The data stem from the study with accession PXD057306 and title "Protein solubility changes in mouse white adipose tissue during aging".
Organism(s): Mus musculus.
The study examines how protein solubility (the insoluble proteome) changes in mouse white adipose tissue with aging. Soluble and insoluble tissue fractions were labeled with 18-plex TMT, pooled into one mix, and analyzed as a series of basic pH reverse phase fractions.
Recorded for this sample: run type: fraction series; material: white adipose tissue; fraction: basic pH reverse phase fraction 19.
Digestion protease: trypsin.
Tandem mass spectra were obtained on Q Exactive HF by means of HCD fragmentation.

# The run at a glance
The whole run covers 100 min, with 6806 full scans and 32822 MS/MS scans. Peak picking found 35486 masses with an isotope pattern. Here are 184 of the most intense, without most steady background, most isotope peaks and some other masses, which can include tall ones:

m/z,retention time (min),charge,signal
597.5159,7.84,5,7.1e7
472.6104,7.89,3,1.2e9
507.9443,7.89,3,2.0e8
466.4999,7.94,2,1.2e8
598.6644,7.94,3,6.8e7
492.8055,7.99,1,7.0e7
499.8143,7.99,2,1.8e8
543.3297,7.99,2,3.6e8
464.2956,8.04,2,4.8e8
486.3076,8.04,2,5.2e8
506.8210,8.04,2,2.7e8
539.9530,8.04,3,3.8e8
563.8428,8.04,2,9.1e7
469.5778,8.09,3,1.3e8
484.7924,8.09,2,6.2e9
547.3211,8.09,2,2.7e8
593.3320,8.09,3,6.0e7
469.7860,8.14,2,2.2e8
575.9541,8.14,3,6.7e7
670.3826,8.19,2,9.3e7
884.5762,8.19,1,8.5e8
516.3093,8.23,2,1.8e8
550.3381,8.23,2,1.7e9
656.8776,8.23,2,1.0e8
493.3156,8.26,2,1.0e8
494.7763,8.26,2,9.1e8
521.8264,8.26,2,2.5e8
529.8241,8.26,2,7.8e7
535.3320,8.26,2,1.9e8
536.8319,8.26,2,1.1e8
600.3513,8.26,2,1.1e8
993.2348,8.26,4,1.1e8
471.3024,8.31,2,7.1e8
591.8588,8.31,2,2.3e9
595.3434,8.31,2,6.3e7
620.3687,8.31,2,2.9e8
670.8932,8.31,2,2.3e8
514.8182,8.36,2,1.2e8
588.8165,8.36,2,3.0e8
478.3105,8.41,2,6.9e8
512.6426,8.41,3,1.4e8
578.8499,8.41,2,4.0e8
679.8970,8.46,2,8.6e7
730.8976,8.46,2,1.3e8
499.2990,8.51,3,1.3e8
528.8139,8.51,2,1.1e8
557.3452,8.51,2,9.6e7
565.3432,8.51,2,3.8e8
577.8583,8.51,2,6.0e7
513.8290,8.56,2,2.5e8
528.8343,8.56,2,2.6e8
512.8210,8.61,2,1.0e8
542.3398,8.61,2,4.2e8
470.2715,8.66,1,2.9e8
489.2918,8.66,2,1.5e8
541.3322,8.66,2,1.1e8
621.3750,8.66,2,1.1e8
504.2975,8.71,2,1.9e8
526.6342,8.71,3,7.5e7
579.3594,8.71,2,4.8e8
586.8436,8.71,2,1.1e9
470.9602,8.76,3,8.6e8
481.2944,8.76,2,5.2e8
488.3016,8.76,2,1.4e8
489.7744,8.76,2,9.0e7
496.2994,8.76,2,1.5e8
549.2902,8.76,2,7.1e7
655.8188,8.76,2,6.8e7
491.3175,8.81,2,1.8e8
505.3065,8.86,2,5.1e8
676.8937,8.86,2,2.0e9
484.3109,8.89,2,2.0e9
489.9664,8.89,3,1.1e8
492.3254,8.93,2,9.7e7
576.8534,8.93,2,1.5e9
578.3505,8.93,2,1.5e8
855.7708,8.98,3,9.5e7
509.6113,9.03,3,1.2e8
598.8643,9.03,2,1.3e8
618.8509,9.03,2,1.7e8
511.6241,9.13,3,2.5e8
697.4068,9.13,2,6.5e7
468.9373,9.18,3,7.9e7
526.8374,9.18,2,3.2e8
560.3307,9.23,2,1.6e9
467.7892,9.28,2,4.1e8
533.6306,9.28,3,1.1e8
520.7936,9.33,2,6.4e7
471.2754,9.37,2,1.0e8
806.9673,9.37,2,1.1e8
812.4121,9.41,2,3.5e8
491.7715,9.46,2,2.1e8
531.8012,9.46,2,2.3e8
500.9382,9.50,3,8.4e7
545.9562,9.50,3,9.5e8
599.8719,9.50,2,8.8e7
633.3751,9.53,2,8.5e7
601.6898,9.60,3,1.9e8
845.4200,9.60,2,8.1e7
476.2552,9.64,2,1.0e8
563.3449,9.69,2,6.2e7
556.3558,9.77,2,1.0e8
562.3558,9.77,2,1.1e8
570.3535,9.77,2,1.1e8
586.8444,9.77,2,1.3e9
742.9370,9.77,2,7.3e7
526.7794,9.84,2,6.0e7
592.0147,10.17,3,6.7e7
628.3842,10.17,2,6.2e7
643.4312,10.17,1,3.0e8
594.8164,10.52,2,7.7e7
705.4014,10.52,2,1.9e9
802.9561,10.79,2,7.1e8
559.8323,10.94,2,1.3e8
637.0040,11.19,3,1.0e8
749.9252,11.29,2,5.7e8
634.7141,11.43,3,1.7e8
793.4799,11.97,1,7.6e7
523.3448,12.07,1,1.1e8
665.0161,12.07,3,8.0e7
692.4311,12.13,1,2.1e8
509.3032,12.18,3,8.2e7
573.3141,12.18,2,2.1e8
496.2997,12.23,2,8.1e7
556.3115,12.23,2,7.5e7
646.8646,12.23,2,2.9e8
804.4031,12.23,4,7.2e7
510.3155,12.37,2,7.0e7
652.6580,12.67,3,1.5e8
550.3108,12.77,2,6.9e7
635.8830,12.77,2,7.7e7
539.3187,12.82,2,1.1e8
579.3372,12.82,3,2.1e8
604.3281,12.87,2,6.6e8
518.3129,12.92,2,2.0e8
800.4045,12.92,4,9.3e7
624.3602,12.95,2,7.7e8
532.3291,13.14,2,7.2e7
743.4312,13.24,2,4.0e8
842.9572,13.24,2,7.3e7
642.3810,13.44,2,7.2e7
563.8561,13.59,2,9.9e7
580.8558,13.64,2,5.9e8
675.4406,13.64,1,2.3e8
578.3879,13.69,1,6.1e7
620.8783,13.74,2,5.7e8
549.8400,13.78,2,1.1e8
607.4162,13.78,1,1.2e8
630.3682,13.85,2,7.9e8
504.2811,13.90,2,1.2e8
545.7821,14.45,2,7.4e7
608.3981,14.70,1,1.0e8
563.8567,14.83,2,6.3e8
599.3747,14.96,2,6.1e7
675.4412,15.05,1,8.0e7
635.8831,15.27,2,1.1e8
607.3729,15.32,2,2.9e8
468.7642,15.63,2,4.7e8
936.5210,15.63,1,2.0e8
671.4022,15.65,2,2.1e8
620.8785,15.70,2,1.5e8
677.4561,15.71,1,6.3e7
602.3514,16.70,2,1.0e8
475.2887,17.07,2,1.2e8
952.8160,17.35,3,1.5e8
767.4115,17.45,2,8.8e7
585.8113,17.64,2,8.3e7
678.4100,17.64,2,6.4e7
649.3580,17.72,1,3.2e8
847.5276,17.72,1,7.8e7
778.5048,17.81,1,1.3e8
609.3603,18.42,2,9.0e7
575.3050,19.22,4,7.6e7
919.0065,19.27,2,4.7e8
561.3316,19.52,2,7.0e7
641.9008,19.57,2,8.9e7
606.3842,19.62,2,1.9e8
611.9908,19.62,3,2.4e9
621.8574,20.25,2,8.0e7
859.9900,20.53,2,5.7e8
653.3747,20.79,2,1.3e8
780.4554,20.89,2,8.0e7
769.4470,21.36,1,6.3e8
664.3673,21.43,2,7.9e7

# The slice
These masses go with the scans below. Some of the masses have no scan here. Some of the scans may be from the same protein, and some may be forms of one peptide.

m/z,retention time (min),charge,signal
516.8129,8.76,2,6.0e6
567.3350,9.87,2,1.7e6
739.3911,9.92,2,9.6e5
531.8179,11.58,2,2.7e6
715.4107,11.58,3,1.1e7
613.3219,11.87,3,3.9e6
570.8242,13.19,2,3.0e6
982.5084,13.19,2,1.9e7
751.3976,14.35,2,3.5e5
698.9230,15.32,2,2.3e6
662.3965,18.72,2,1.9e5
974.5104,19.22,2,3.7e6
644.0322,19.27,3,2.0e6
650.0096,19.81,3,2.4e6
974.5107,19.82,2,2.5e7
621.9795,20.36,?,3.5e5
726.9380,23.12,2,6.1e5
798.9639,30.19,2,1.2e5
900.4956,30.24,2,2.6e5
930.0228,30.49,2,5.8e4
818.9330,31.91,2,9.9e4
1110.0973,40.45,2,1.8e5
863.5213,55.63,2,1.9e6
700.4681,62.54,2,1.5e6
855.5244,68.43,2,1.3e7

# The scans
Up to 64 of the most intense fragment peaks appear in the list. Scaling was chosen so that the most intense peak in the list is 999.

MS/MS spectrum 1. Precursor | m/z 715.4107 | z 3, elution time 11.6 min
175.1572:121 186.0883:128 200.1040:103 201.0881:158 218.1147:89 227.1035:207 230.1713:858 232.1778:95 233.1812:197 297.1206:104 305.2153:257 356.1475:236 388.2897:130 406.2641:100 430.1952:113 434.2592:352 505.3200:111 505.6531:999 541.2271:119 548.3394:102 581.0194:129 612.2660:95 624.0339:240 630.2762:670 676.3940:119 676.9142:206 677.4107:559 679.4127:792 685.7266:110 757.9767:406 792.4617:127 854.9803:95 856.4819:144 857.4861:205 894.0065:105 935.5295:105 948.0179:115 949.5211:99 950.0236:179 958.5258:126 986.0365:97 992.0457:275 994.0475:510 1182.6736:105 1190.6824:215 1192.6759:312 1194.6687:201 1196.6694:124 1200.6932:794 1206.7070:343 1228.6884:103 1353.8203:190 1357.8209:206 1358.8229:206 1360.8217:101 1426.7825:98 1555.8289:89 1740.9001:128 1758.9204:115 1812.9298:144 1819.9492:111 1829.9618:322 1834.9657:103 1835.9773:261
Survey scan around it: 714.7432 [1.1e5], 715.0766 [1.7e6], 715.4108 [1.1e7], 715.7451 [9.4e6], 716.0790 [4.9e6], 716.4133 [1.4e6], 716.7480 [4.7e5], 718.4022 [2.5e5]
Candidates, best first:
- (tmtpro)-ETK(tmtpro)K(tmtpro)DPEEGQA - 90%
Source protein: Alpha-1-acid glycoprotein 1 (Orm1, Q60590) (or a close relative)
Peak identities:
m/z 218.1147: y2
m/z 630.2762: y6
m/z 434.2592: b1
m/z 757.9767: b5++
m/z 200.1040: y2-H2O
m/z 201.0881: y2-NH3
m/z 612.2660: y6-H2O
m/z 406.2641: a1
m/z 305.2153: whole tag

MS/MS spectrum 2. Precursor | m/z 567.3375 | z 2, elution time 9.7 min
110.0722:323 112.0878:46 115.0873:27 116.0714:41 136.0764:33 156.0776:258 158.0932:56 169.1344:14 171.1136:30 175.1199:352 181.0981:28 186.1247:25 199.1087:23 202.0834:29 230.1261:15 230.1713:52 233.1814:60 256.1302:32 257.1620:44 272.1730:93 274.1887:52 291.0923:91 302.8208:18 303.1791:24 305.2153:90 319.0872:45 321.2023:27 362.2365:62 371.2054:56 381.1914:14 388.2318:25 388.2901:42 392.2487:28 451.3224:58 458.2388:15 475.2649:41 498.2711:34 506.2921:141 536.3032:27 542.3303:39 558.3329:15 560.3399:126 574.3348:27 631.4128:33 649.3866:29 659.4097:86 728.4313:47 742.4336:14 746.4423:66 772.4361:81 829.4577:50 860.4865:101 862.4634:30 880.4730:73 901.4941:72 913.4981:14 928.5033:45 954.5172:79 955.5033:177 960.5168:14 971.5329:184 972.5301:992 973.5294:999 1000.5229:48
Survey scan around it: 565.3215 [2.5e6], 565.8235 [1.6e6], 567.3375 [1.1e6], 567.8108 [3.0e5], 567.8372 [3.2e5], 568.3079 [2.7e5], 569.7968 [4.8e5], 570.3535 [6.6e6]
Candidates, best first:
- (tmtpro)-GPTVSNVR - 99%
Source protein: Ribosome production factor 2 homolog (Rpf2, Q9JJ80)
Peak identities:
m/z 175.1199: y1
m/z 274.1887: y2
m/z 388.2318: y3
m/z 475.2649: y4
m/z 574.3348: y5
m/z 772.4361: y7
m/z 362.2365: b1
m/z 560.3399: b3
m/z 659.4097: b4
m/z 746.4423: b5
m/z 860.4865: b6
m/z 158.0932: y1-NH3
m/z 257.1620: y2-NH3
m/z 371.2054: y3-NH3
m/z 458.2388: y4-NH3
m/z 542.3303: b3-H2O
m/z 728.4313: b5-H2O
m/z 631.4128: a4
m/z 558.3329: p-H2O++
m/z 112.0878: imm(R-NH3)
m/z 305.2153: whole tag

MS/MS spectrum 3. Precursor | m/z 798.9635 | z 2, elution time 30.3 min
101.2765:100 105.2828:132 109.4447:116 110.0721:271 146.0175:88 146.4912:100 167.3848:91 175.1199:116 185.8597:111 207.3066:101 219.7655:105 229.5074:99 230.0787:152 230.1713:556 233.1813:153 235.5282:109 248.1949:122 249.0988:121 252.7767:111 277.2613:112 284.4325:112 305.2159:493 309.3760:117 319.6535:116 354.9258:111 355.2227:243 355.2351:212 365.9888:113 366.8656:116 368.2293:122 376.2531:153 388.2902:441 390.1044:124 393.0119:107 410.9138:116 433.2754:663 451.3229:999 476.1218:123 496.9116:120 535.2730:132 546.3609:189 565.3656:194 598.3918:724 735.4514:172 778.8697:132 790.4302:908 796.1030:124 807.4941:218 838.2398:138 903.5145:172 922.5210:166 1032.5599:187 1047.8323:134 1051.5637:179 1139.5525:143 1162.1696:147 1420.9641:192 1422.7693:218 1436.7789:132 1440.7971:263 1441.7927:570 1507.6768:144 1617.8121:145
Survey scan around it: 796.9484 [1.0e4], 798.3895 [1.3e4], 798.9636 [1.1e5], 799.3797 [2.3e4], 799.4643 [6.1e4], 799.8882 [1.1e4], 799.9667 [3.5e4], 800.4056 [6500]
Candidates, best first:
- (tmtpro)-QIEDLENK(tmtpro) - 99%
Source protein: Thyroid hormone receptor interactor 11 (Trip11, B2RY51)
Peak identities:
m/z 451.3229: y1
m/z 565.3656: y2
m/z 807.4941: y4
m/z 922.5210: y5
m/z 1051.5637: y6
m/z 433.2754: b1
m/z 546.3609: b2
m/z 790.4302: b4
m/z 903.5145: b5
m/z 1032.5599: b6
m/z 305.2159: whole tag

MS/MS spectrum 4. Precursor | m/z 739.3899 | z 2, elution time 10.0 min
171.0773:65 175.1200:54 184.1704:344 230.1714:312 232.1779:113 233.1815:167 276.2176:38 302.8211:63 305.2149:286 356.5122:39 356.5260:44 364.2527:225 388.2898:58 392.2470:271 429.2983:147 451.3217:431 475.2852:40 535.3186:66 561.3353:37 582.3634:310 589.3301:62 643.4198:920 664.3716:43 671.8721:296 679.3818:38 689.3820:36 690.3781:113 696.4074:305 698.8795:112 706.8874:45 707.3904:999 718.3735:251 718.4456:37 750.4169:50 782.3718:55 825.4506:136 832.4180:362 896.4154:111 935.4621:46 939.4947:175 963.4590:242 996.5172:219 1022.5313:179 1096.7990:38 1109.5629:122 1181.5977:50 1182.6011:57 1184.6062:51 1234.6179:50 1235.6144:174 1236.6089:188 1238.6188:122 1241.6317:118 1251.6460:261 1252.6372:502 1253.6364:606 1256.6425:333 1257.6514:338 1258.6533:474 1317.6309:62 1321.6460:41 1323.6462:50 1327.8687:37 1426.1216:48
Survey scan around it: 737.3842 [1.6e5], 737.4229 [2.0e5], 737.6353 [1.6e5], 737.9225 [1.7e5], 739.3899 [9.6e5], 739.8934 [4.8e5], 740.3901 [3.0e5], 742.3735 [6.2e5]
Candidates, best first:
- (tmtpro)-SM(ox)NENMK(tmtpro) - 99%
Source protein: Plasminogen receptor (KT) (Plgrkt, Q9D3P8)
Peak identities:
m/z 451.3217: y1
m/z 582.3634: y2
m/z 696.4074: y3
m/z 825.4506: y4
m/z 939.4947: y5
m/z 392.2470: b1
m/z 782.3718: b4
m/z 896.4154: b5
m/z 679.3818: y3-NH3
m/z 1022.5313: y6-CH4SO
m/z 475.2852: b2-CH4SO
m/z 589.3301: b3-CH4SO
m/z 718.3735: b4-CH4SO
m/z 832.4180: b5-CH4SO
m/z 963.4590: b6-CH4SO
m/z 364.2527: a1
m/z 707.3904: p-CH4SO++
m/z 305.2149: whole tag

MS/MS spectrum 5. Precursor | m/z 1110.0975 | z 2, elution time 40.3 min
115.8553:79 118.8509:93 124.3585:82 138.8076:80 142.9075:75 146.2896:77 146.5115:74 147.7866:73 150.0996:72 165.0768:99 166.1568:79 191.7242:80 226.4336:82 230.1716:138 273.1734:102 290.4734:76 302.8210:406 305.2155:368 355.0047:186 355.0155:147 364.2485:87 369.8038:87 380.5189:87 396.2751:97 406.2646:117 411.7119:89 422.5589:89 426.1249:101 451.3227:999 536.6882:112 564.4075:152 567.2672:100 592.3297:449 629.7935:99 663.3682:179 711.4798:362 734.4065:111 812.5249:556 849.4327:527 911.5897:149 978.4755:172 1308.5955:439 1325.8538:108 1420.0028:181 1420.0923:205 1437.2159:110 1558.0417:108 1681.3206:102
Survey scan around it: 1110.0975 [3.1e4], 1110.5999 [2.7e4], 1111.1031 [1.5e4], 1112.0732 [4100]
Candidates, best first:
- (tmtpro)-TGEAADENSEVTFIK(tmtpro) - 99%
Source protein: Complement C5 (C5, P06684)
Peak identities:
m/z 451.3227: y1
m/z 564.4075: y2
m/z 711.4798: y3
m/z 812.5249: y4
m/z 911.5897: y5
m/z 406.2646: b1
m/z 592.3297: b3
m/z 663.3682: b4
m/z 734.4065: b5
m/z 849.4327: b6
m/z 978.4755: b7
m/z 1308.5955: b10
m/z 305.2155: whole tag

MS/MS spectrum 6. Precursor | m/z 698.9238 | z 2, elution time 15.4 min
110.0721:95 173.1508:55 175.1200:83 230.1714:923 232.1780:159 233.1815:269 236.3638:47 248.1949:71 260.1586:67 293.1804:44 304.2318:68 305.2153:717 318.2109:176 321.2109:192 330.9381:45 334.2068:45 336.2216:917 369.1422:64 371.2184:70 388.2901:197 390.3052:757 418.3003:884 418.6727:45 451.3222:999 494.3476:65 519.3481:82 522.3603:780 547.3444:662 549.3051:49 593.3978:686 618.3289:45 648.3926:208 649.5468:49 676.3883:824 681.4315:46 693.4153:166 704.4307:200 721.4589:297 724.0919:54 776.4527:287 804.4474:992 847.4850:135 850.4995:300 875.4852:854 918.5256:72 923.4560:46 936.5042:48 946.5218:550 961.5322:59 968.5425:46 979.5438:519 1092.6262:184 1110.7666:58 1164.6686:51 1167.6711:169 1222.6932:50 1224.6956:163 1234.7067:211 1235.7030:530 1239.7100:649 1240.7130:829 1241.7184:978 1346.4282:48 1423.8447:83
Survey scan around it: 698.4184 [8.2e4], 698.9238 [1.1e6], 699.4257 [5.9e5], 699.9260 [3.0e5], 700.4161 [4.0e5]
Candidates, best first:
- (tmtpro)-IEEQAAK(tmtpro) - 99%
Source protein: Complement C5 (C5, P06684)
Peak identities:
m/z 451.3222: y1
m/z 522.3603: y2
m/z 593.3978: y3
m/z 721.4589: y4
m/z 850.4995: y5
m/z 979.5438: y6
m/z 418.3003: b1
m/z 547.3444: b2
m/z 676.3883: b3
m/z 804.4474: b4
m/z 875.4852: b5
m/z 946.5218: b6
m/z 704.4307: y4-NH3
m/z 961.5322: y6-H2O
m/z 390.3052: a1
m/z 519.3481: a2
m/z 648.3926: a3
m/z 776.4527: a4
m/z 847.4850: a5
m/z 918.5256: a6
m/z 305.2153: whole tag

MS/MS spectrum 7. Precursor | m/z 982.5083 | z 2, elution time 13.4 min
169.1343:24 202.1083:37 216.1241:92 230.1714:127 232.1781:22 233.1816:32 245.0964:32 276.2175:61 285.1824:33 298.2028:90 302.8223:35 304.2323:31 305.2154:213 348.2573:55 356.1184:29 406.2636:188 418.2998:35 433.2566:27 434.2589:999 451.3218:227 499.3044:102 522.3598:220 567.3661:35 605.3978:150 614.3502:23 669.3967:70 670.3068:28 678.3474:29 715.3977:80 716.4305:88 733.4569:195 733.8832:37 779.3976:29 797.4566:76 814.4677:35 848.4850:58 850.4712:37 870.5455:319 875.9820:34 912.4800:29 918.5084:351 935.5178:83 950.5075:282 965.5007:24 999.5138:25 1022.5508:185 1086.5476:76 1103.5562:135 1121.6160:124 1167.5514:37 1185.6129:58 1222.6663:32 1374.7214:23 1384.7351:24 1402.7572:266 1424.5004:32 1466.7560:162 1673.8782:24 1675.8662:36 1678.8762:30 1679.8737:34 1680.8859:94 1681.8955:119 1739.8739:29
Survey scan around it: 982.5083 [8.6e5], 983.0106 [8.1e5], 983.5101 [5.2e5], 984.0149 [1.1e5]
Candidates, best first:
- (tmtpro)-EPM(ox)TVSSDQM(ox)AK(tmtpro) - 99%
Source protein: Carbonic anhydrase 3 (Ca3, P16015)
Peak identities:
m/z 451.3218: y1
m/z 522.3598: y2
m/z 669.3967: y3
m/z 797.4566: y4
m/z 912.4800: y5
m/z 999.5138: y6
m/z 1086.5476: y7
m/z 1185.6129: y8
m/z 434.2589: b1
m/z 678.3474: b3
m/z 779.3976: b4
m/z 965.5007: b6
m/z 1167.5514: b8
m/z 605.3978: y3-CH4SO
m/z 733.4569: y4-CH4SO
m/z 848.4850: y5-CH4SO
m/z 935.5178: y6-CH4SO
m/z 1022.5508: y7-CH4SO
m/z 1121.6160: y8-CH4SO
m/z 1222.6663: y9-CH4SO
m/z 1466.7560: y11-CH4SO
m/z 614.3502: b3-CH4SO
m/z 715.3977: b4-CH4SO
m/z 814.4677: b5-CH4SO
m/z 1103.5562: b8-CH4SO
m/z 406.2636: a1
m/z 950.5075: p-CH4SO++
m/z 305.2154: whole tag

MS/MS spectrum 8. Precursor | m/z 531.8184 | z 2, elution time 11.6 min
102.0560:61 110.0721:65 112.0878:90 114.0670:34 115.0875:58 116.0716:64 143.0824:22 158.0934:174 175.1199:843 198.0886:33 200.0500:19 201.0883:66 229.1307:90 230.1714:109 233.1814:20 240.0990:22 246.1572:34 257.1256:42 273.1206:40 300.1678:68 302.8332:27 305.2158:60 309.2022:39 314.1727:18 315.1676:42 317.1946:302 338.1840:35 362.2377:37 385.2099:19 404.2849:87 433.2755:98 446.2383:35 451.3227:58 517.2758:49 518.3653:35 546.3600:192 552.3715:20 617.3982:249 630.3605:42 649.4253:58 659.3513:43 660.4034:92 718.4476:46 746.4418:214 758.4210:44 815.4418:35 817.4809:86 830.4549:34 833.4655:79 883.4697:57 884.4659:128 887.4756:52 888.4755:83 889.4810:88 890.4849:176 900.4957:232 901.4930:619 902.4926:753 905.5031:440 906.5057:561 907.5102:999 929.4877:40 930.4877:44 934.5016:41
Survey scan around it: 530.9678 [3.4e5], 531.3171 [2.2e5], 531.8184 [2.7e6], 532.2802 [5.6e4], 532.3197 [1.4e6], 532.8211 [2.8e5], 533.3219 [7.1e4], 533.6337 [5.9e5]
Candidates, best first:
- (tmtpro)-GALAEAAR - 99%
Source protein: Proline-rich AKT1 substrate 1 (Akt1s1, Q9D1F4)
Peak identities:
m/z 175.1199: y1
m/z 246.1572: y2
m/z 317.1946: y3
m/z 446.2383: y4
m/z 517.2758: y5
m/z 630.3605: y6
m/z 362.2377: b1
m/z 433.2755: b2
m/z 546.3600: b3
m/z 617.3982: b4
m/z 746.4418: b5
m/z 817.4809: b6
m/z 158.0934: y1-NH3
m/z 229.1307: y2-NH3
m/z 300.1678: y3-NH3
m/z 518.3653: a3
m/z 718.4476: a5
m/z 314.1727: LAE internal
m/z 385.2099: ALAE internal
m/z 102.0560: imm(E)
m/z 112.0878: imm(R-NH3)
m/z 305.2158: whole tag

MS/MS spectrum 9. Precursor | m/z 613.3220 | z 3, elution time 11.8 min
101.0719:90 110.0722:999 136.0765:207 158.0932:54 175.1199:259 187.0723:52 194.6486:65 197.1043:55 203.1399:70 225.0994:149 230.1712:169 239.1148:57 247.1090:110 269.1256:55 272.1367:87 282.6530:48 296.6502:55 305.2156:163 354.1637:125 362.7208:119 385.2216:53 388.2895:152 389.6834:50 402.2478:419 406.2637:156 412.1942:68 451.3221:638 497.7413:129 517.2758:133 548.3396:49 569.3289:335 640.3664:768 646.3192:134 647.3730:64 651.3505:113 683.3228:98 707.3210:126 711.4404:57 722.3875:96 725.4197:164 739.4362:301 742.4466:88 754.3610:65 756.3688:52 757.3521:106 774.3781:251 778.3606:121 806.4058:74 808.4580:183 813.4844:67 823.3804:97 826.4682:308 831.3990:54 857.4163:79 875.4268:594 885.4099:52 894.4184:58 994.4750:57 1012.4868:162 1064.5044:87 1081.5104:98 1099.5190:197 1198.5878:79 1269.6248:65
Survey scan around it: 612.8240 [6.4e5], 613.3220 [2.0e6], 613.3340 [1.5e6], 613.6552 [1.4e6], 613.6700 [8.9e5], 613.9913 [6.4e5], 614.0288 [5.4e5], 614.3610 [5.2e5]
Candidates, best first:
- (tmtpro)-TYAVSHTQEDLNR - 99%
Source protein: UDP-glucuronosyltransferase 1A7 (Ugt1a7, Q6ZQM8)
Peak identities:
m/z 175.1199: y1
m/z 402.2478: y3
m/z 517.2758: y4
m/z 646.3192: y5
m/z 774.3781: y6
m/z 875.4268: y7
m/z 1012.4868: y8
m/z 1099.5190: y9
m/z 1198.5878: y10
m/z 1269.6248: y11
m/z 406.2637: b1
m/z 569.3289: b2
m/z 640.3664: b3
m/z 739.4362: b4
m/z 826.4682: b5
m/z 158.0932: y1-NH3
m/z 272.1367: y2-NH3
m/z 385.2216: y3-NH3
m/z 756.3688: y6-H2O
m/z 757.3521: y6-NH3
m/z 857.4163: y7-H2O
m/z 994.4750: y8-H2O
m/z 497.7413: y8-H2O++
m/z 1081.5104: y9-H2O
m/z 808.4580: b5-H2O
m/z 711.4404: a4
m/z 197.1043: SH-CO internal
m/z 225.0994: SH internal
m/z 239.1148: HT internal
m/z 101.0719: imm(Q)
m/z 110.0722: imm(H)
m/z 136.0765: imm(Y)
m/z 305.2156: whole tag

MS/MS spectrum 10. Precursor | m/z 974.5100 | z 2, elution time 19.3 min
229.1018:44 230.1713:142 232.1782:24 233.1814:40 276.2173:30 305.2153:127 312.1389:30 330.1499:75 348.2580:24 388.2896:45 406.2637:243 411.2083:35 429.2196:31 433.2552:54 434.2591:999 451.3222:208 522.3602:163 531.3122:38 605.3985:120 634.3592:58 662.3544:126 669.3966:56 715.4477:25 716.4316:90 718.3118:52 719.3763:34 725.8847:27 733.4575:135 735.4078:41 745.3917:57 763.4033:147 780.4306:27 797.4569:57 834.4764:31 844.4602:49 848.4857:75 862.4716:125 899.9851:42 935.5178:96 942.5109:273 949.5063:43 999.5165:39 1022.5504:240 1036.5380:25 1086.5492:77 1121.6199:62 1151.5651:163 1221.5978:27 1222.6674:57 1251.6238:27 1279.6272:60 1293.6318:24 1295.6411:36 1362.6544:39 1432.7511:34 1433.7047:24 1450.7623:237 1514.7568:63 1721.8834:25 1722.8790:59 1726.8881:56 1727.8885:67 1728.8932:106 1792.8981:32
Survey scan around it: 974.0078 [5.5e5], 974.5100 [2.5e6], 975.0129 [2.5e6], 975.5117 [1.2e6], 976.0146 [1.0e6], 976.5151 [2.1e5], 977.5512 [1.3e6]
Relative to scan 7, this peptide measures about 16.00 Da lighter. Shared peaks include scan 7's b1, y1, y2, y3, y4, y6 and y7. Moved by the same mass: that scan's b3 to 662.3544, b4 to 763.4033, b6 to 949.5063, b8 to 1151.5651.
Candidates, best first:
- (tmtpro)-EPMTVSSDQM(ox)AK(tmtpro) - 99%
Source protein: Carbonic anhydrase 3 (Ca3, P16015)
Peak identities:
m/z 451.3222: y1
m/z 522.3602: y2
m/z 669.3966: y3
m/z 797.4569: y4
m/z 999.5165: y6
m/z 1086.5492: y7
m/z 1514.7568: y11
m/z 434.2591: b1
m/z 531.3122: b2
m/z 662.3544: b3
m/z 763.4033: b4
m/z 862.4716: b5
m/z 949.5063: b6
m/z 1036.5380: b7
m/z 1151.5651: b8
m/z 1279.6272: b9
m/z 605.3985: y3-CH4SO
m/z 733.4575: y4-CH4SO
m/z 780.4306: y4-NH3
m/z 848.4857: y5-CH4SO
m/z 935.5178: y6-CH4SO
m/z 1022.5504: y7-CH4SO
m/z 1121.6199: y8-CH4SO
m/z 1222.6674: y9-CH4SO
m/z 1450.7623: y11-CH4SO
m/z 745.3917: b4-H2O
m/z 844.4602: b5-H2O
m/z 1362.6544: b10-CH4SO
m/z 1433.7047: b11-CH4SO
m/z 406.2637: a1
m/z 634.3592: a3
m/z 735.4078: a4
m/z 834.4764: a5
m/z 1251.6238: a9
m/z 942.5109: p-CH4SO++
m/z 229.1018: PM internal
m/z 312.1389: PMT-H2O internal
m/z 330.1499: PMT internal
m/z 429.2196: PMTV internal
m/z 305.2153: whole tag

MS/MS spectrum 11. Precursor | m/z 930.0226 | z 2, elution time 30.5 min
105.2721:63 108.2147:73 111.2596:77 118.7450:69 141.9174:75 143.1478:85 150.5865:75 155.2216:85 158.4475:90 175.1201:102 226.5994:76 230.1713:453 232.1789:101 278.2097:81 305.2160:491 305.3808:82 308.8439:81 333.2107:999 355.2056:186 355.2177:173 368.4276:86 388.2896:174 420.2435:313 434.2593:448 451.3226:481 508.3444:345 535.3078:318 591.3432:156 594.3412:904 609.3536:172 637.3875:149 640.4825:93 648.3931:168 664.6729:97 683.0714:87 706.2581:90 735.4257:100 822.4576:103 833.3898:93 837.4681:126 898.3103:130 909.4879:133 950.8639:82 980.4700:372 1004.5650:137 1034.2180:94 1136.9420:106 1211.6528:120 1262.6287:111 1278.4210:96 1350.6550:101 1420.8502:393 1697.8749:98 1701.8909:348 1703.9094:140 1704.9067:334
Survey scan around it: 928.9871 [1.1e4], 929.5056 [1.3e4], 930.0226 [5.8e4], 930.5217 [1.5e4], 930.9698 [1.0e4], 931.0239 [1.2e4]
Candidates, best first:
- (tmtpro)-ETLSSSLEEQK(tmtpro) - 99%
Source protein: Thyroid hormone receptor interactor 11 (Trip11, B2RY51)
Peak identities:
m/z 451.3226: y1
m/z 837.4681: y4
m/z 1211.6528: y8
m/z 434.2593: b1
m/z 535.3078: b2
m/z 648.3931: b3
m/z 735.4257: b4
m/z 822.4576: b5
m/z 909.4879: b6
m/z 1004.5650: b7-H2O
m/z 305.2160: whole tag

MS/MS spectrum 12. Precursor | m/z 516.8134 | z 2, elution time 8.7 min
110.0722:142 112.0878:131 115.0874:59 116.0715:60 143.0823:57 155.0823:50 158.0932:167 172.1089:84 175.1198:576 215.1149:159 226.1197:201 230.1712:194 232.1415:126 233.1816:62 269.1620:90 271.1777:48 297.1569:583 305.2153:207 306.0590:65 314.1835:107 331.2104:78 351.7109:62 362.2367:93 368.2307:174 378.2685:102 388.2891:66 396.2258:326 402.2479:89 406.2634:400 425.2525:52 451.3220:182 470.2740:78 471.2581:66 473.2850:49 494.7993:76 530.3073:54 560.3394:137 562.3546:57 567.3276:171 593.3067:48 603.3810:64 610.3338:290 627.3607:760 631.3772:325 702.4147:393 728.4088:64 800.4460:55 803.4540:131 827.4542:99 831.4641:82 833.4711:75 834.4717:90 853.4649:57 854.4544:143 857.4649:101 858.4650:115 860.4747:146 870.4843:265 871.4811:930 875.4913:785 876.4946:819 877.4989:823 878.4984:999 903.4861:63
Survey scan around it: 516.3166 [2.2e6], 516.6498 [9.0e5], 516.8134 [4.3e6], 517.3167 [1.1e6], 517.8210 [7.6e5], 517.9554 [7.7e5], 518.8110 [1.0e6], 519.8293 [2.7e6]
Candidates, best first:
- (tmtpro)-TPGAAVGR - 99%
Source protein: Filamin-binding LIM protein 1 (Fblim1, Q71FD7)
Peak identities:
m/z 175.1198: y1
m/z 232.1415: y2
m/z 331.2104: y3
m/z 402.2479: y4
m/z 473.2850: y5
m/z 530.3073: y6
m/z 627.3607: y7
m/z 314.1835: y7++
m/z 406.2634: b1
m/z 560.3394: b3
m/z 631.3772: b4
m/z 702.4147: b5
m/z 158.0932: y1-NH3
m/z 215.1149: y2-NH3
m/z 610.3338: y7-NH3
m/z 378.2685: a1
m/z 603.3810: a4
m/z 226.1197: PGA internal
m/z 297.1569: PGAA internal
m/z 396.2258: PGAAV internal
m/z 112.0878: imm(R-NH3)
m/z 305.2153: whole tag

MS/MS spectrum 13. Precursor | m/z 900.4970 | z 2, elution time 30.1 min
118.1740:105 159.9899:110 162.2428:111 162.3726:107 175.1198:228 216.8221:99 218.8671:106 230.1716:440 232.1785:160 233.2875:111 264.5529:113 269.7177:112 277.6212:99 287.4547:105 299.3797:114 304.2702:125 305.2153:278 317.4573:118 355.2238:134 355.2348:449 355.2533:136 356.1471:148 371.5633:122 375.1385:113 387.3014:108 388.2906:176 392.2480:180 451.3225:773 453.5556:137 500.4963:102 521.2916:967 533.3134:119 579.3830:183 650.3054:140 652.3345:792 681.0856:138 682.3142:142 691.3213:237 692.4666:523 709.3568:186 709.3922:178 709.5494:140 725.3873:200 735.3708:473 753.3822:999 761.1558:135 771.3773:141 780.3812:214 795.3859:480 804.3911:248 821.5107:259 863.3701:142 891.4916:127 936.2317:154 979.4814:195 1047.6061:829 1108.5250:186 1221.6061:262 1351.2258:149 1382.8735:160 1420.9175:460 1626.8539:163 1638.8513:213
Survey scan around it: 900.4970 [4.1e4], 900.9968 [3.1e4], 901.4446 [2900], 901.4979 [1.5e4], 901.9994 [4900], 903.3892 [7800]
Candidates, best first:
- (tmtpro)-SEMTPEELQK(tmtpro) - 99%
Source protein: Small nuclear ribonucleoprotein Sm D2 (Snrpd2, P62317)
Peak identities:
m/z 451.3225: y1
m/z 579.3830: y2
m/z 692.4666: y3
m/z 821.5107: y4
m/z 1047.6061: y6
m/z 392.2480: b1
m/z 521.2916: b2
m/z 652.3345: b3
m/z 753.3822: b4
m/z 979.4814: b6
m/z 1108.5250: b7
m/z 1221.6061: b8
m/z 735.3708: b4-H2O
m/z 725.3873: a4
m/z 891.4916: p-H2O++
m/z 356.1471: PEE internal
m/z 305.2153: whole tag

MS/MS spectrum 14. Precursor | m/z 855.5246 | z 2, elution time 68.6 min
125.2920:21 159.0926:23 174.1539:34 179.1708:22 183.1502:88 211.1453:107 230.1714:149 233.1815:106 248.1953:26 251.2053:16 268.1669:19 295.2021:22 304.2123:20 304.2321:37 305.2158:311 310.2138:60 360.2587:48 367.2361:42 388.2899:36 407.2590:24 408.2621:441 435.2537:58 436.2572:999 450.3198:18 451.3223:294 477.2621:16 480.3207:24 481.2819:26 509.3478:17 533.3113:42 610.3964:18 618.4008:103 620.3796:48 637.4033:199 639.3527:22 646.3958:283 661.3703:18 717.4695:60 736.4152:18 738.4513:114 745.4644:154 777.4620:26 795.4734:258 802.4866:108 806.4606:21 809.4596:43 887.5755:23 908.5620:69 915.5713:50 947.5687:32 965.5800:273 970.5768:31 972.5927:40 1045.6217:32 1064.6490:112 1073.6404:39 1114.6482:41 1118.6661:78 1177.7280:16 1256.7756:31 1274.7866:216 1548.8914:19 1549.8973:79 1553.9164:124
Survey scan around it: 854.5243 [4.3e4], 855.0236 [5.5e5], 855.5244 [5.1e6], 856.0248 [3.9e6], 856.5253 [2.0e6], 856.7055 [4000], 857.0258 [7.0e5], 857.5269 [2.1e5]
Candidates, best first:
- (tmtpro)-MPLVGLGTWK(tmtpro) - 50%
- (tmtpro)-MPIVGLGTWK(tmtpro) - 50%
Leucine and isoleucine cannot be told apart here.
Source protein: Aldo-keto reductase family 1 member B7 (Akr1b7, P21300) (or a close relative)
Peak identities (best match):
m/z 451.3223: y1
m/z 637.4033: y2
m/z 738.4513: y3
m/z 795.4734: y4
m/z 908.5620: y5
m/z 965.5800: y6
m/z 1064.6490: y7
m/z 1177.7280: y8
m/z 1274.7866: y9
m/z 436.2572: b1
m/z 533.3113: b2
m/z 646.3958: b3
m/z 745.4644: b4
m/z 802.4866: b5
m/z 915.5713: b6
m/z 972.5927: b7
m/z 1073.6404: b8
m/z 620.3796: y2-NH3
m/z 777.4620: y4-H2O
m/z 947.5687: y6-H2O
m/z 1256.7756: y9-H2O
m/z 408.2621: a1
m/z 618.4008: a3
m/z 717.4695: a4
m/z 887.5755: a6
m/z 183.1502: PL-CO internal
m/z 211.1453: PL internal
m/z 310.2138: PLV internal
m/z 367.2361: PLVG internal
m/z 480.3207: PLVGL internal
m/z 159.0926: imm(W)
m/z 305.2158: whole tag

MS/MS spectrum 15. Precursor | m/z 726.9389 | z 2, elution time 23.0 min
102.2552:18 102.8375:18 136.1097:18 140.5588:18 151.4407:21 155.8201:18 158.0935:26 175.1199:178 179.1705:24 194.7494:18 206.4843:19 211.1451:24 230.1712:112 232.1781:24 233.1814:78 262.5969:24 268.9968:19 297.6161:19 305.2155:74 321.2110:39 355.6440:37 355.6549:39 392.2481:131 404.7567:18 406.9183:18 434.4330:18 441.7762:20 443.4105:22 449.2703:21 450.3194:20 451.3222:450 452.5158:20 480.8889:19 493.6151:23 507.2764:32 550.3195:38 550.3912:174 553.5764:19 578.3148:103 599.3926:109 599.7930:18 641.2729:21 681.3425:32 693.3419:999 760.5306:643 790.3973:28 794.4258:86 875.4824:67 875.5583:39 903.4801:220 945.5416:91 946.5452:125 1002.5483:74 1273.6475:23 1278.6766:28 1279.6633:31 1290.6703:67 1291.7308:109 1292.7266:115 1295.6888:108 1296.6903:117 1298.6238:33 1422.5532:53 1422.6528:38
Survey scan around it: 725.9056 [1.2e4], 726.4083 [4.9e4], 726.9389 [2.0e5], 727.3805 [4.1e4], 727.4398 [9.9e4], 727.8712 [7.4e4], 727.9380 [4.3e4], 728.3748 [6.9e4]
Candidates, best first:
- (tmtpro)-SGEDPLVK(tmtpro) - 99%
Source protein: Guanine nucleotide-binding protein G(I)/G(S)/G(O) subunit gamma-11 (Gng11, P61953) (or a close relative)
Peak identities:
m/z 451.3222: y1
m/z 550.3912: y2
m/z 760.5306: y4
m/z 875.5583: y5
m/z 392.2481: b1
m/z 449.2703: b2
m/z 578.3148: b3
m/z 693.3419: b4
m/z 790.3973: b5
m/z 903.4801: b6
m/z 1002.5483: b7
m/z 550.3195: a3
m/z 875.4824: a6
m/z 211.1451: PL internal
m/z 305.2155: whole tag

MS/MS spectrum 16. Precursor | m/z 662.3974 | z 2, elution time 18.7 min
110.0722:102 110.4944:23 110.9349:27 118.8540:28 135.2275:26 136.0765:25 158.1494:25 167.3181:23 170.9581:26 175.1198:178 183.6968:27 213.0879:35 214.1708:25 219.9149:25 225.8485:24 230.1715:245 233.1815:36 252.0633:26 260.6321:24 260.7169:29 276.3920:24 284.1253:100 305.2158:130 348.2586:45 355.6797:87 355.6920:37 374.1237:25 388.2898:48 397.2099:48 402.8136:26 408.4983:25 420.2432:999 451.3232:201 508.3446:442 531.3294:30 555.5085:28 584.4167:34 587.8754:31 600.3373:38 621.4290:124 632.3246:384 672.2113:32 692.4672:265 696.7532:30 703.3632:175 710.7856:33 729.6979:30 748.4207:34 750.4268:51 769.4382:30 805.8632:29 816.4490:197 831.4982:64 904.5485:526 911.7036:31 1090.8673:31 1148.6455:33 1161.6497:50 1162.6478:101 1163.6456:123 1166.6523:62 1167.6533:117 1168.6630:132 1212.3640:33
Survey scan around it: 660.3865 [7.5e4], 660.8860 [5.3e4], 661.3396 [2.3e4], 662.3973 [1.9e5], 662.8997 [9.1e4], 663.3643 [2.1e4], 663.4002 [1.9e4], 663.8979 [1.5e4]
Candidates, best first:
- (tmtpro)-DPDAIGK(tmtpro) - 95%
Source protein: Caspase-6 (Casp6, O08738)
Peak identities:
m/z 451.3232: y1
m/z 508.3446: y2
m/z 621.4290: y3
m/z 692.4672: y4
m/z 904.5485: y6
m/z 420.2432: b1
m/z 632.3246: b3
m/z 703.3632: b4
m/z 816.4490: b5
m/z 213.0879: PD internal
m/z 284.1253: PDA internal
m/z 397.2099: PDAI internal
m/z 305.2158: whole tag

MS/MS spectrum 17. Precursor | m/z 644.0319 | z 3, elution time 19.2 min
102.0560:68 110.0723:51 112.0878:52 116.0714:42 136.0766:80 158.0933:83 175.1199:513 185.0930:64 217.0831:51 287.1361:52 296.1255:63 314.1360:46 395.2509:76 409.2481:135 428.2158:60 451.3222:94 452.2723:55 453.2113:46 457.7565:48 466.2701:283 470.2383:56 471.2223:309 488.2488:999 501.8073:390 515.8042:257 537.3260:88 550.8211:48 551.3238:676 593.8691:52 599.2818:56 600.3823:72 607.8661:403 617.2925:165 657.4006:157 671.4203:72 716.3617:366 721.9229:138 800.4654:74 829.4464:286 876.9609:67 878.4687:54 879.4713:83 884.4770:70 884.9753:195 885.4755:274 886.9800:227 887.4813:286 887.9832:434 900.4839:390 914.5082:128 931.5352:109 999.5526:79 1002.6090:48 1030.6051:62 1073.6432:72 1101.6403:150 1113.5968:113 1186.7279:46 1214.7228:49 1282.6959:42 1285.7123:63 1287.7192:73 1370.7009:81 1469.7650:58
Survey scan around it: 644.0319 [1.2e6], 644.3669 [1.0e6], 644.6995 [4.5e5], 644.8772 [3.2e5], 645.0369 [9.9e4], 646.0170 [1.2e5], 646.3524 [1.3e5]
Candidates, best first:
- (tmtpro)-RVGAENVAIVEPSER - 99%
Source protein: Sulfide:quinone oxidoreductase, mitochondrial (Sqor, Q9R112)
Peak identities:
m/z 175.1199: y1
m/z 488.2488: y4
m/z 617.2925: y5
m/z 716.3617: y6
m/z 829.4464: y7
m/z 900.4839: y8
m/z 999.5526: y9
m/z 1113.5968: y10
m/z 1370.7009: y13
m/z 1469.7650: y14
m/z 409.2481: b5++
m/z 931.5352: b6
m/z 466.2701: b6++
m/z 1030.6051: b7
m/z 515.8042: b7++
m/z 1101.6403: b8
m/z 551.3238: b8++
m/z 1214.7228: b9
m/z 607.8661: b9++
m/z 657.4006: b10++
m/z 721.9229: b11++
m/z 158.0933: y1-NH3
m/z 287.1361: y2-NH3
m/z 470.2383: y4-H2O
m/z 471.2223: y4-NH3
m/z 599.2818: y5-H2O
m/z 600.3823: b3-NH3
m/z 671.4203: b4-NH3
m/z 800.4654: b5-NH3
m/z 914.5082: b6-NH3
m/z 457.7565: b6-NH3++
m/z 1002.6090: a7
m/z 1073.6432: a8
m/z 1186.7279: a9
m/z 185.0930: PS internal
m/z 217.0831: SE internal
m/z 296.1255: EPS-H2O internal
m/z 314.1360: EPS internal
m/z 102.0560: imm(E)
m/z 112.0878: imm(R-NH3)

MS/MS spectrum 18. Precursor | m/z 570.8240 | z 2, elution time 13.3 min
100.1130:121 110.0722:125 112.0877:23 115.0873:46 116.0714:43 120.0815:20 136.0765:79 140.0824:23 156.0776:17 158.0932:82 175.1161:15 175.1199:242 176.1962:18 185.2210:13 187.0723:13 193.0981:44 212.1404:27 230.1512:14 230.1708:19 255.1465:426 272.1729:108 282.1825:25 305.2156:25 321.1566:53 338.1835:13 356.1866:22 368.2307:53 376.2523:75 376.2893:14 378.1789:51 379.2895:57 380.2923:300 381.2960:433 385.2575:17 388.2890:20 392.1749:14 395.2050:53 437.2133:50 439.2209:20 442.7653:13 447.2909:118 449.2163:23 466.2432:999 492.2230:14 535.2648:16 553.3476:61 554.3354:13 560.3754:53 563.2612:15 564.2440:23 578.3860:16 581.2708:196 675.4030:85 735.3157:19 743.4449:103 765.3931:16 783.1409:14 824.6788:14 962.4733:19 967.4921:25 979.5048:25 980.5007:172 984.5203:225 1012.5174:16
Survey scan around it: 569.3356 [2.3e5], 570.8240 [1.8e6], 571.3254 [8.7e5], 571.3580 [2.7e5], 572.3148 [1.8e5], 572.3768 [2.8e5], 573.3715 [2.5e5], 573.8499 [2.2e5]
Candidates, best first:
- (tmtpro)-AAIDAGYR - 99%
Source protein: Aldo-keto reductase family 1 member B7 (Akr1b7, P21300) (or a close relative)
Peak identities:
m/z 175.1199: y1
m/z 338.1835: y2
m/z 395.2050: y3
m/z 466.2432: y4
m/z 581.2708: y5
m/z 765.3931: y7
m/z 376.2523: b1
m/z 447.2909: b2
m/z 560.3754: b3
m/z 675.4030: b4
m/z 158.0932: y1-NH3
m/z 321.1566: y2-NH3
m/z 378.1789: y3-NH3
m/z 449.2163: y4-NH3
m/z 563.2612: y5-H2O
m/z 564.2440: y5-NH3
m/z 187.0723: DA internal
m/z 112.0877: imm(R-NH3)
m/z 136.0765: imm(Y)
m/z 305.2156: whole tag

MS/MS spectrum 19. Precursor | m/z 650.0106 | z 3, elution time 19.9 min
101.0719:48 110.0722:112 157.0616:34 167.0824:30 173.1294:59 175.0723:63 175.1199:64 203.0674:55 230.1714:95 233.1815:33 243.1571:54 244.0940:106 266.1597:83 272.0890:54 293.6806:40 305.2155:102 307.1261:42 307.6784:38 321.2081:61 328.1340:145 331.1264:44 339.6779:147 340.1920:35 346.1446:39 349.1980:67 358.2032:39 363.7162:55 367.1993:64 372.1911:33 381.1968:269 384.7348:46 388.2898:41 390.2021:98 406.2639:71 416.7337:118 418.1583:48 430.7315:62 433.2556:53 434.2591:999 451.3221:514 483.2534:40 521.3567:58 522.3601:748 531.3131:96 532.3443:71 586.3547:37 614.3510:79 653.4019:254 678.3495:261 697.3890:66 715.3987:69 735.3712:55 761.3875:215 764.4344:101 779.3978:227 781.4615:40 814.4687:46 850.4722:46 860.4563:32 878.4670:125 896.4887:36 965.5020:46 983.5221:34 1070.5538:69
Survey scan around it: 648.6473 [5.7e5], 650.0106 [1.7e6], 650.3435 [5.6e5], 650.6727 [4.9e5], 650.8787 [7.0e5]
Same neutral mass as scan 10, in a different charge state. A modification may sit on another residue here, which would move the fragments between the two sites. The peaks in common include that scan's b1, b2, y1 and y2.
Candidates, best first:
- (tmtpro)-EPM(ox)TVSSDQMAK(tmtpro) - 99%
Source protein: Carbonic anhydrase 3 (Ca3, P16015)
Peak identities:
m/z 451.3221: y1
m/z 522.3601: y2
m/z 653.4019: y3
m/z 781.4615: y4
m/z 896.4887: y5
m/z 983.5221: y6
m/z 1070.5538: y7
m/z 434.2591: b1
m/z 531.3131: b2
m/z 678.3495: b3
m/z 779.3978: b4
m/z 878.4670: b5
m/z 965.5020: b6
m/z 764.4344: y4-NH3
m/z 614.3510: b3-CH4SO
m/z 715.3987: b4-CH4SO
m/z 761.3875: b4-H2O
m/z 814.4687: b5-CH4SO
m/z 860.4563: b5-H2O
m/z 406.2639: a1
m/z 850.4722: a5
m/z 157.0616: SS-H2O internal
m/z 175.0723: SS internal
m/z 203.0674: SD internal
m/z 244.0940: DQ internal
m/z 328.1340: PM(ox)T-H2O internal
m/z 331.1264: SDQ internal
m/z 346.1446: PM(ox)T internal
m/z 418.1583: SSDQ internal
m/z 101.0719: imm(Q)
m/z 305.2155: whole tag

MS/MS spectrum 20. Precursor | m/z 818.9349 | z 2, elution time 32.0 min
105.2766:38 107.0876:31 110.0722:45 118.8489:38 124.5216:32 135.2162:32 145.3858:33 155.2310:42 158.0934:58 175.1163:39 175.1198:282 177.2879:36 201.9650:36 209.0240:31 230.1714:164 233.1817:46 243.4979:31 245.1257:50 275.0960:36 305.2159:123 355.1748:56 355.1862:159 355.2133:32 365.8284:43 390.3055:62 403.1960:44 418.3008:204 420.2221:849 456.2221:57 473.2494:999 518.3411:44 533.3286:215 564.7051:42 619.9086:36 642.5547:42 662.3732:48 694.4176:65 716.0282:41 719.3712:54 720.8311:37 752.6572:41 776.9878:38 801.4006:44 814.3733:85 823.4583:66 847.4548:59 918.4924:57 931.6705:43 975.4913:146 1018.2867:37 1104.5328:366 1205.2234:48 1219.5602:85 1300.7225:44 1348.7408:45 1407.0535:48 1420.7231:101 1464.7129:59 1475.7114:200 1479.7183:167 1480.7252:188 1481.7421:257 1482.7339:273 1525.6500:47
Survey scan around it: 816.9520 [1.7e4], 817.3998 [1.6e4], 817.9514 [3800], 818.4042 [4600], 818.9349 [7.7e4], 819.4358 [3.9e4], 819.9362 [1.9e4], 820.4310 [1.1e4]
Candidates, best first:
- (tmtpro)-LDEANAALDSASR - 99%
Source protein: Thyroid hormone receptor interactor 11 (Trip11, B2RY51)
Peak identities:
m/z 175.1198: y1
m/z 420.2221: y4
m/z 719.3712: y7
m/z 975.4913: y10
m/z 1104.5328: y11
m/z 1219.5602: y12
m/z 418.3008: b1
m/z 533.3286: b2
m/z 662.3732: b3
m/z 847.4548: b5
m/z 918.4924: b6
m/z 158.0934: y1-NH3
m/z 245.1257: y2-NH3
m/z 403.1960: y4-NH3
m/z 390.3055: a1
m/z 305.2159: whole tag
Probably mixed in: (tmtpro)-LFEEPEDPSNR, charge 2, m/z 818.92; its peaks: y4 473.2494, b3 694.4176, y7 814.3733, b4 823.4583

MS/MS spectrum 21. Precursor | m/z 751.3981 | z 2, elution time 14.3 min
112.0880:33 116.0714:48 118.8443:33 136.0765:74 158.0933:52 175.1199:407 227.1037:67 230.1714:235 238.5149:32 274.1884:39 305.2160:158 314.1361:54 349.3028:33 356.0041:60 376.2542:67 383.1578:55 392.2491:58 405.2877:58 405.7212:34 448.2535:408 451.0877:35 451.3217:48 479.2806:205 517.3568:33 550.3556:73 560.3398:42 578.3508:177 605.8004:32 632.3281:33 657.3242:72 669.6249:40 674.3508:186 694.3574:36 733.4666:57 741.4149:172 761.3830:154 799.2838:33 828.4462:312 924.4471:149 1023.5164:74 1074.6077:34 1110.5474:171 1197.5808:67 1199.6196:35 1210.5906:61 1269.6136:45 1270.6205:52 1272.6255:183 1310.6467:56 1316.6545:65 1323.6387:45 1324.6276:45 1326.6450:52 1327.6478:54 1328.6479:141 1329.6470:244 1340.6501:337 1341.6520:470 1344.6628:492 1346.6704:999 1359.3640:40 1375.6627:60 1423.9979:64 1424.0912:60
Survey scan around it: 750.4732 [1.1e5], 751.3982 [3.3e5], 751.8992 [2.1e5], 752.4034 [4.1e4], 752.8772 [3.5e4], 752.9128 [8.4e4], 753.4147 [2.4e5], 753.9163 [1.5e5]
Candidates, best first:
- (tmtpro)-SSVYSPESSVR - 99%
Source protein: Inositol hexakisphosphate and diphosphoinositol-pentakisphosphate kinase 1 (Ppip5k1, A2ARP1)
Peak identities:
m/z 175.1199: y1
m/z 274.1884: y2
m/z 448.2535: y4
m/z 674.3508: y6
m/z 761.3830: y7
m/z 924.4471: y8
m/z 1023.5164: y9
m/z 1110.5474: y10
m/z 392.2491: b1
m/z 479.2806: b2
m/z 578.3508: b3
m/z 741.4149: b4
m/z 828.4462: b5
m/z 158.0933: y1-NH3
m/z 657.3242: y6-NH3
m/z 560.3398: b3-H2O
m/z 1210.5906: b9-H2O
m/z 550.3556: a3
m/z 314.1361: SPE internal
m/z 112.0880: imm(R-NH3)
m/z 136.0765: imm(Y)
m/z 305.2160: whole tag

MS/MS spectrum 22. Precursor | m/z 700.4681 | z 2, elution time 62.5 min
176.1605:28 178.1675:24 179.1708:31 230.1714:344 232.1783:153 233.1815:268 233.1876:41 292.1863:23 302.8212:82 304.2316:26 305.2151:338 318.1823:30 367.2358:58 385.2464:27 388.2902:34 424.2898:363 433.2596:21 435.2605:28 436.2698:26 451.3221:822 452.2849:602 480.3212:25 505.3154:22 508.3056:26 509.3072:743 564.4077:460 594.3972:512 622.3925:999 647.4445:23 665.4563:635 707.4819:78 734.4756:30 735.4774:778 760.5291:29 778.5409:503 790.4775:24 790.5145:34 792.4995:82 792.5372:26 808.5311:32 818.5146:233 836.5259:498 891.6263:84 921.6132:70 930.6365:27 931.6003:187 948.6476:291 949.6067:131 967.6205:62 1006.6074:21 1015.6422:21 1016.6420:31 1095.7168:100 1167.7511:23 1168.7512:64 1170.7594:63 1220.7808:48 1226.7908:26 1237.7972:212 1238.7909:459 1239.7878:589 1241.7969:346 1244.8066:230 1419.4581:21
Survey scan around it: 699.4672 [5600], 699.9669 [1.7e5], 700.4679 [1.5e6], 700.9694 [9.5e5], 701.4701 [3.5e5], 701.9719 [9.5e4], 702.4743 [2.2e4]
Candidates, best first:
- (tmtpro)-FGILTLK(tmtpro) - 99%
Source protein: Leukocyte surface antigen CD47 (Cd47, Q61735)
Peak identities:
m/z 451.3221: y1
m/z 564.4077: y2
m/z 665.4563: y3
m/z 778.5409: y4
m/z 891.6263: y5
m/z 948.6476: y6
m/z 452.2849: b1
m/z 509.3072: b2
m/z 622.3925: b3
m/z 735.4774: b4
m/z 836.5259: b5
m/z 949.6067: b6
m/z 647.4445: y3-H2O
m/z 760.5291: y4-H2O
m/z 930.6365: y6-H2O
m/z 818.5146: b5-H2O
m/z 931.6003: b6-H2O
m/z 424.2898: a1
m/z 594.3972: a3
m/z 707.4819: a4
m/z 808.5311: a5
m/z 921.6132: a6
m/z 385.2464: GILT internal
m/z 305.2151: whole tag

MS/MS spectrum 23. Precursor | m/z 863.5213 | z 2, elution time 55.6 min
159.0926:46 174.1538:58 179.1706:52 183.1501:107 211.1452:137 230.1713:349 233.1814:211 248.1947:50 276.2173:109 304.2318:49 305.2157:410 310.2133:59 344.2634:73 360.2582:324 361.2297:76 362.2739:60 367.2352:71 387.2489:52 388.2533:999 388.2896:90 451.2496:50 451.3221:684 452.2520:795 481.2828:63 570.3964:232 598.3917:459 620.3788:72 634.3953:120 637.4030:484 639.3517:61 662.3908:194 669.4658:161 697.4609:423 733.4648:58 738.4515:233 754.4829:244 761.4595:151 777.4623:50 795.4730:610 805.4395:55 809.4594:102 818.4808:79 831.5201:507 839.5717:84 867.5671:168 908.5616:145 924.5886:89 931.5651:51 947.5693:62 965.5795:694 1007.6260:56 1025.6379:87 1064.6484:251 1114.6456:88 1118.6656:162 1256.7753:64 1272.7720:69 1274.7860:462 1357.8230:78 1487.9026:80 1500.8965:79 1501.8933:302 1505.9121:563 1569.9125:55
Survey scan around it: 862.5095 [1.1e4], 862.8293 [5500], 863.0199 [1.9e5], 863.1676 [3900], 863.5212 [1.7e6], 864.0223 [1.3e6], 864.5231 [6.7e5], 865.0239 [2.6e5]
Candidates, best first:
- (tmtpro)-M(ox)PLVGLGTWK(tmtpro) - 50%
- (tmtpro)-M(ox)PIVGLGTWK(tmtpro) - 50%
Leucine and isoleucine cannot be told apart here.
Source protein: Aldo-keto reductase family 1 member B7 (Akr1b7, P21300) (or a close relative)
Peak identities (best match):
m/z 451.3221: y1
m/z 637.4030: y2
m/z 738.4515: y3
m/z 795.4730: y4
m/z 908.5616: y5
m/z 965.5795: y6
m/z 1064.6484: y7
m/z 1274.7860: y9
m/z 452.2520: b1
m/z 662.3908: b3
m/z 761.4595: b4
m/z 818.4808: b5
m/z 931.5651: b6
m/z 620.3788: y2-NH3
m/z 777.4623: y4-H2O
m/z 947.5693: y6-H2O
m/z 1256.7753: y9-H2O
m/z 598.3917: b3-CH4SO
m/z 697.4609: b4-CH4SO
m/z 754.4829: b5-CH4SO
m/z 867.5671: b6-CH4SO
m/z 924.5886: b7-CH4SO
m/z 1025.6379: b8-CH4SO
m/z 634.3953: a3
m/z 733.4648: a4
m/z 831.5201: p-CH4SO++
m/z 183.1501: PL-CO internal
m/z 211.1452: PL internal
m/z 310.2133: PLV internal
m/z 367.2352: PLVG internal
m/z 159.0926: imm(W)
m/z 305.2157: whole tag

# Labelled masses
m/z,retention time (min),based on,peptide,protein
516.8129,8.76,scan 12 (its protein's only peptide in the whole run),(tmtpro)-TPGAAVGR,Fblim1 (rests on one peptide)
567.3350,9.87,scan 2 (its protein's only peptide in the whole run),(tmtpro)-GPTVSNVR,Rpf2 (rests on one peptide)
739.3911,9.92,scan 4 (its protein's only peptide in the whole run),(tmtpro)-SM(ox)NENMK(tmtpro),Plgrkt (rests on one peptide)
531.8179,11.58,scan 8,(tmtpro)-GALAEAAR,Akt1s1
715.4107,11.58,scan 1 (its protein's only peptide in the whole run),(tmtpro)-ETK(tmtpro)K(tmtpro)DPEEGQA,Orm1 (or a close relative) (rests on one peptide)
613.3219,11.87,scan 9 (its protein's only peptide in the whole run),(tmtpro)-TYAVSHTQEDLNR,Ugt1a7 (rests on one peptide)
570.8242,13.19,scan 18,(tmtpro)-AAIDAGYR,Akr1b7 (or a close relative)
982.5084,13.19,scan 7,(tmtpro)-EPM(ox)TVSSDQM(ox)AK(tmtpro),Ca3
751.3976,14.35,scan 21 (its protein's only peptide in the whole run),(tmtpro)-SSVYSPESSVR,Ppip5k1 (rests on one peptide)
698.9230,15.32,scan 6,(tmtpro)-IEEQAAK(tmtpro),C5
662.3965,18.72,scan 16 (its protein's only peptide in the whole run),(tmtpro)-DPDAIGK(tmtpro),Casp6 (rests on one peptide)
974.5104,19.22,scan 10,(tmtpro)-EPMTVSSDQM(ox)AK(tmtpro),Ca3
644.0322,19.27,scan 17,(tmtpro)-RVGAENVAIVEPSER,Sqor
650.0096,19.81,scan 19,(tmtpro)-EPM(ox)TVSSDQMAK(tmtpro),Ca3
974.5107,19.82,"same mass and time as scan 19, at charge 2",(tmtpro)-EPM(ox)TVSSDQMAK(tmtpro),Ca3
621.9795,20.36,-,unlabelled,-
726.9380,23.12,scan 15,(tmtpro)-SGEDPLVK(tmtpro),Gng11 (or a close relative)
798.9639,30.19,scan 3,(tmtpro)-QIEDLENK(tmtpro),Trip11
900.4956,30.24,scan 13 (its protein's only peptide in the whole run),(tmtpro)-SEMTPEELQK(tmtpro),Snrpd2 (rests on one peptide)
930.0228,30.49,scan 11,(tmtpro)-ETLSSSLEEQK(tmtpro),Trip11
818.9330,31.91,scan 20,(tmtpro)-LDEANAALDSASR,Trip11
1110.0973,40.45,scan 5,(tmtpro)-TGEAADENSEVTFIK(tmtpro),C5
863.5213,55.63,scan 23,(tmtpro)-M(ox)PLVGLGTWK(tmtpro) (I or L uncertain),Akr1b7 (or a close relative)
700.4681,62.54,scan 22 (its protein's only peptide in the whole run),(tmtpro)-FGILTLK(tmtpro),Cd47 (rests on one peptide)
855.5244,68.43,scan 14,(tmtpro)-MPLVGLGTWK(tmtpro) (I or L uncertain),Akr1b7 (or a close relative)

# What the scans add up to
- Scans 3, 11 and 20: 3 peptides of Thyroid hormone receptor interactor 11 (Trip11, B2RY51). These scans cover residues 307-314, 791-801 and 1720-1732 of its 1976 residues.
- Scans 5 and 6: 2 peptides of Complement C5 (C5, P06684). These scans cover residues 687-693 and 1591-1605 of its 1680 residues.
- Scans 14, 18 and 23: 2 peptides of Aldo-keto reductase family 1 member B7 (Akr1b7, P21300). These scans cover residues 13-22 and 34-41 of its 316 residues. Each could also come from a close relative.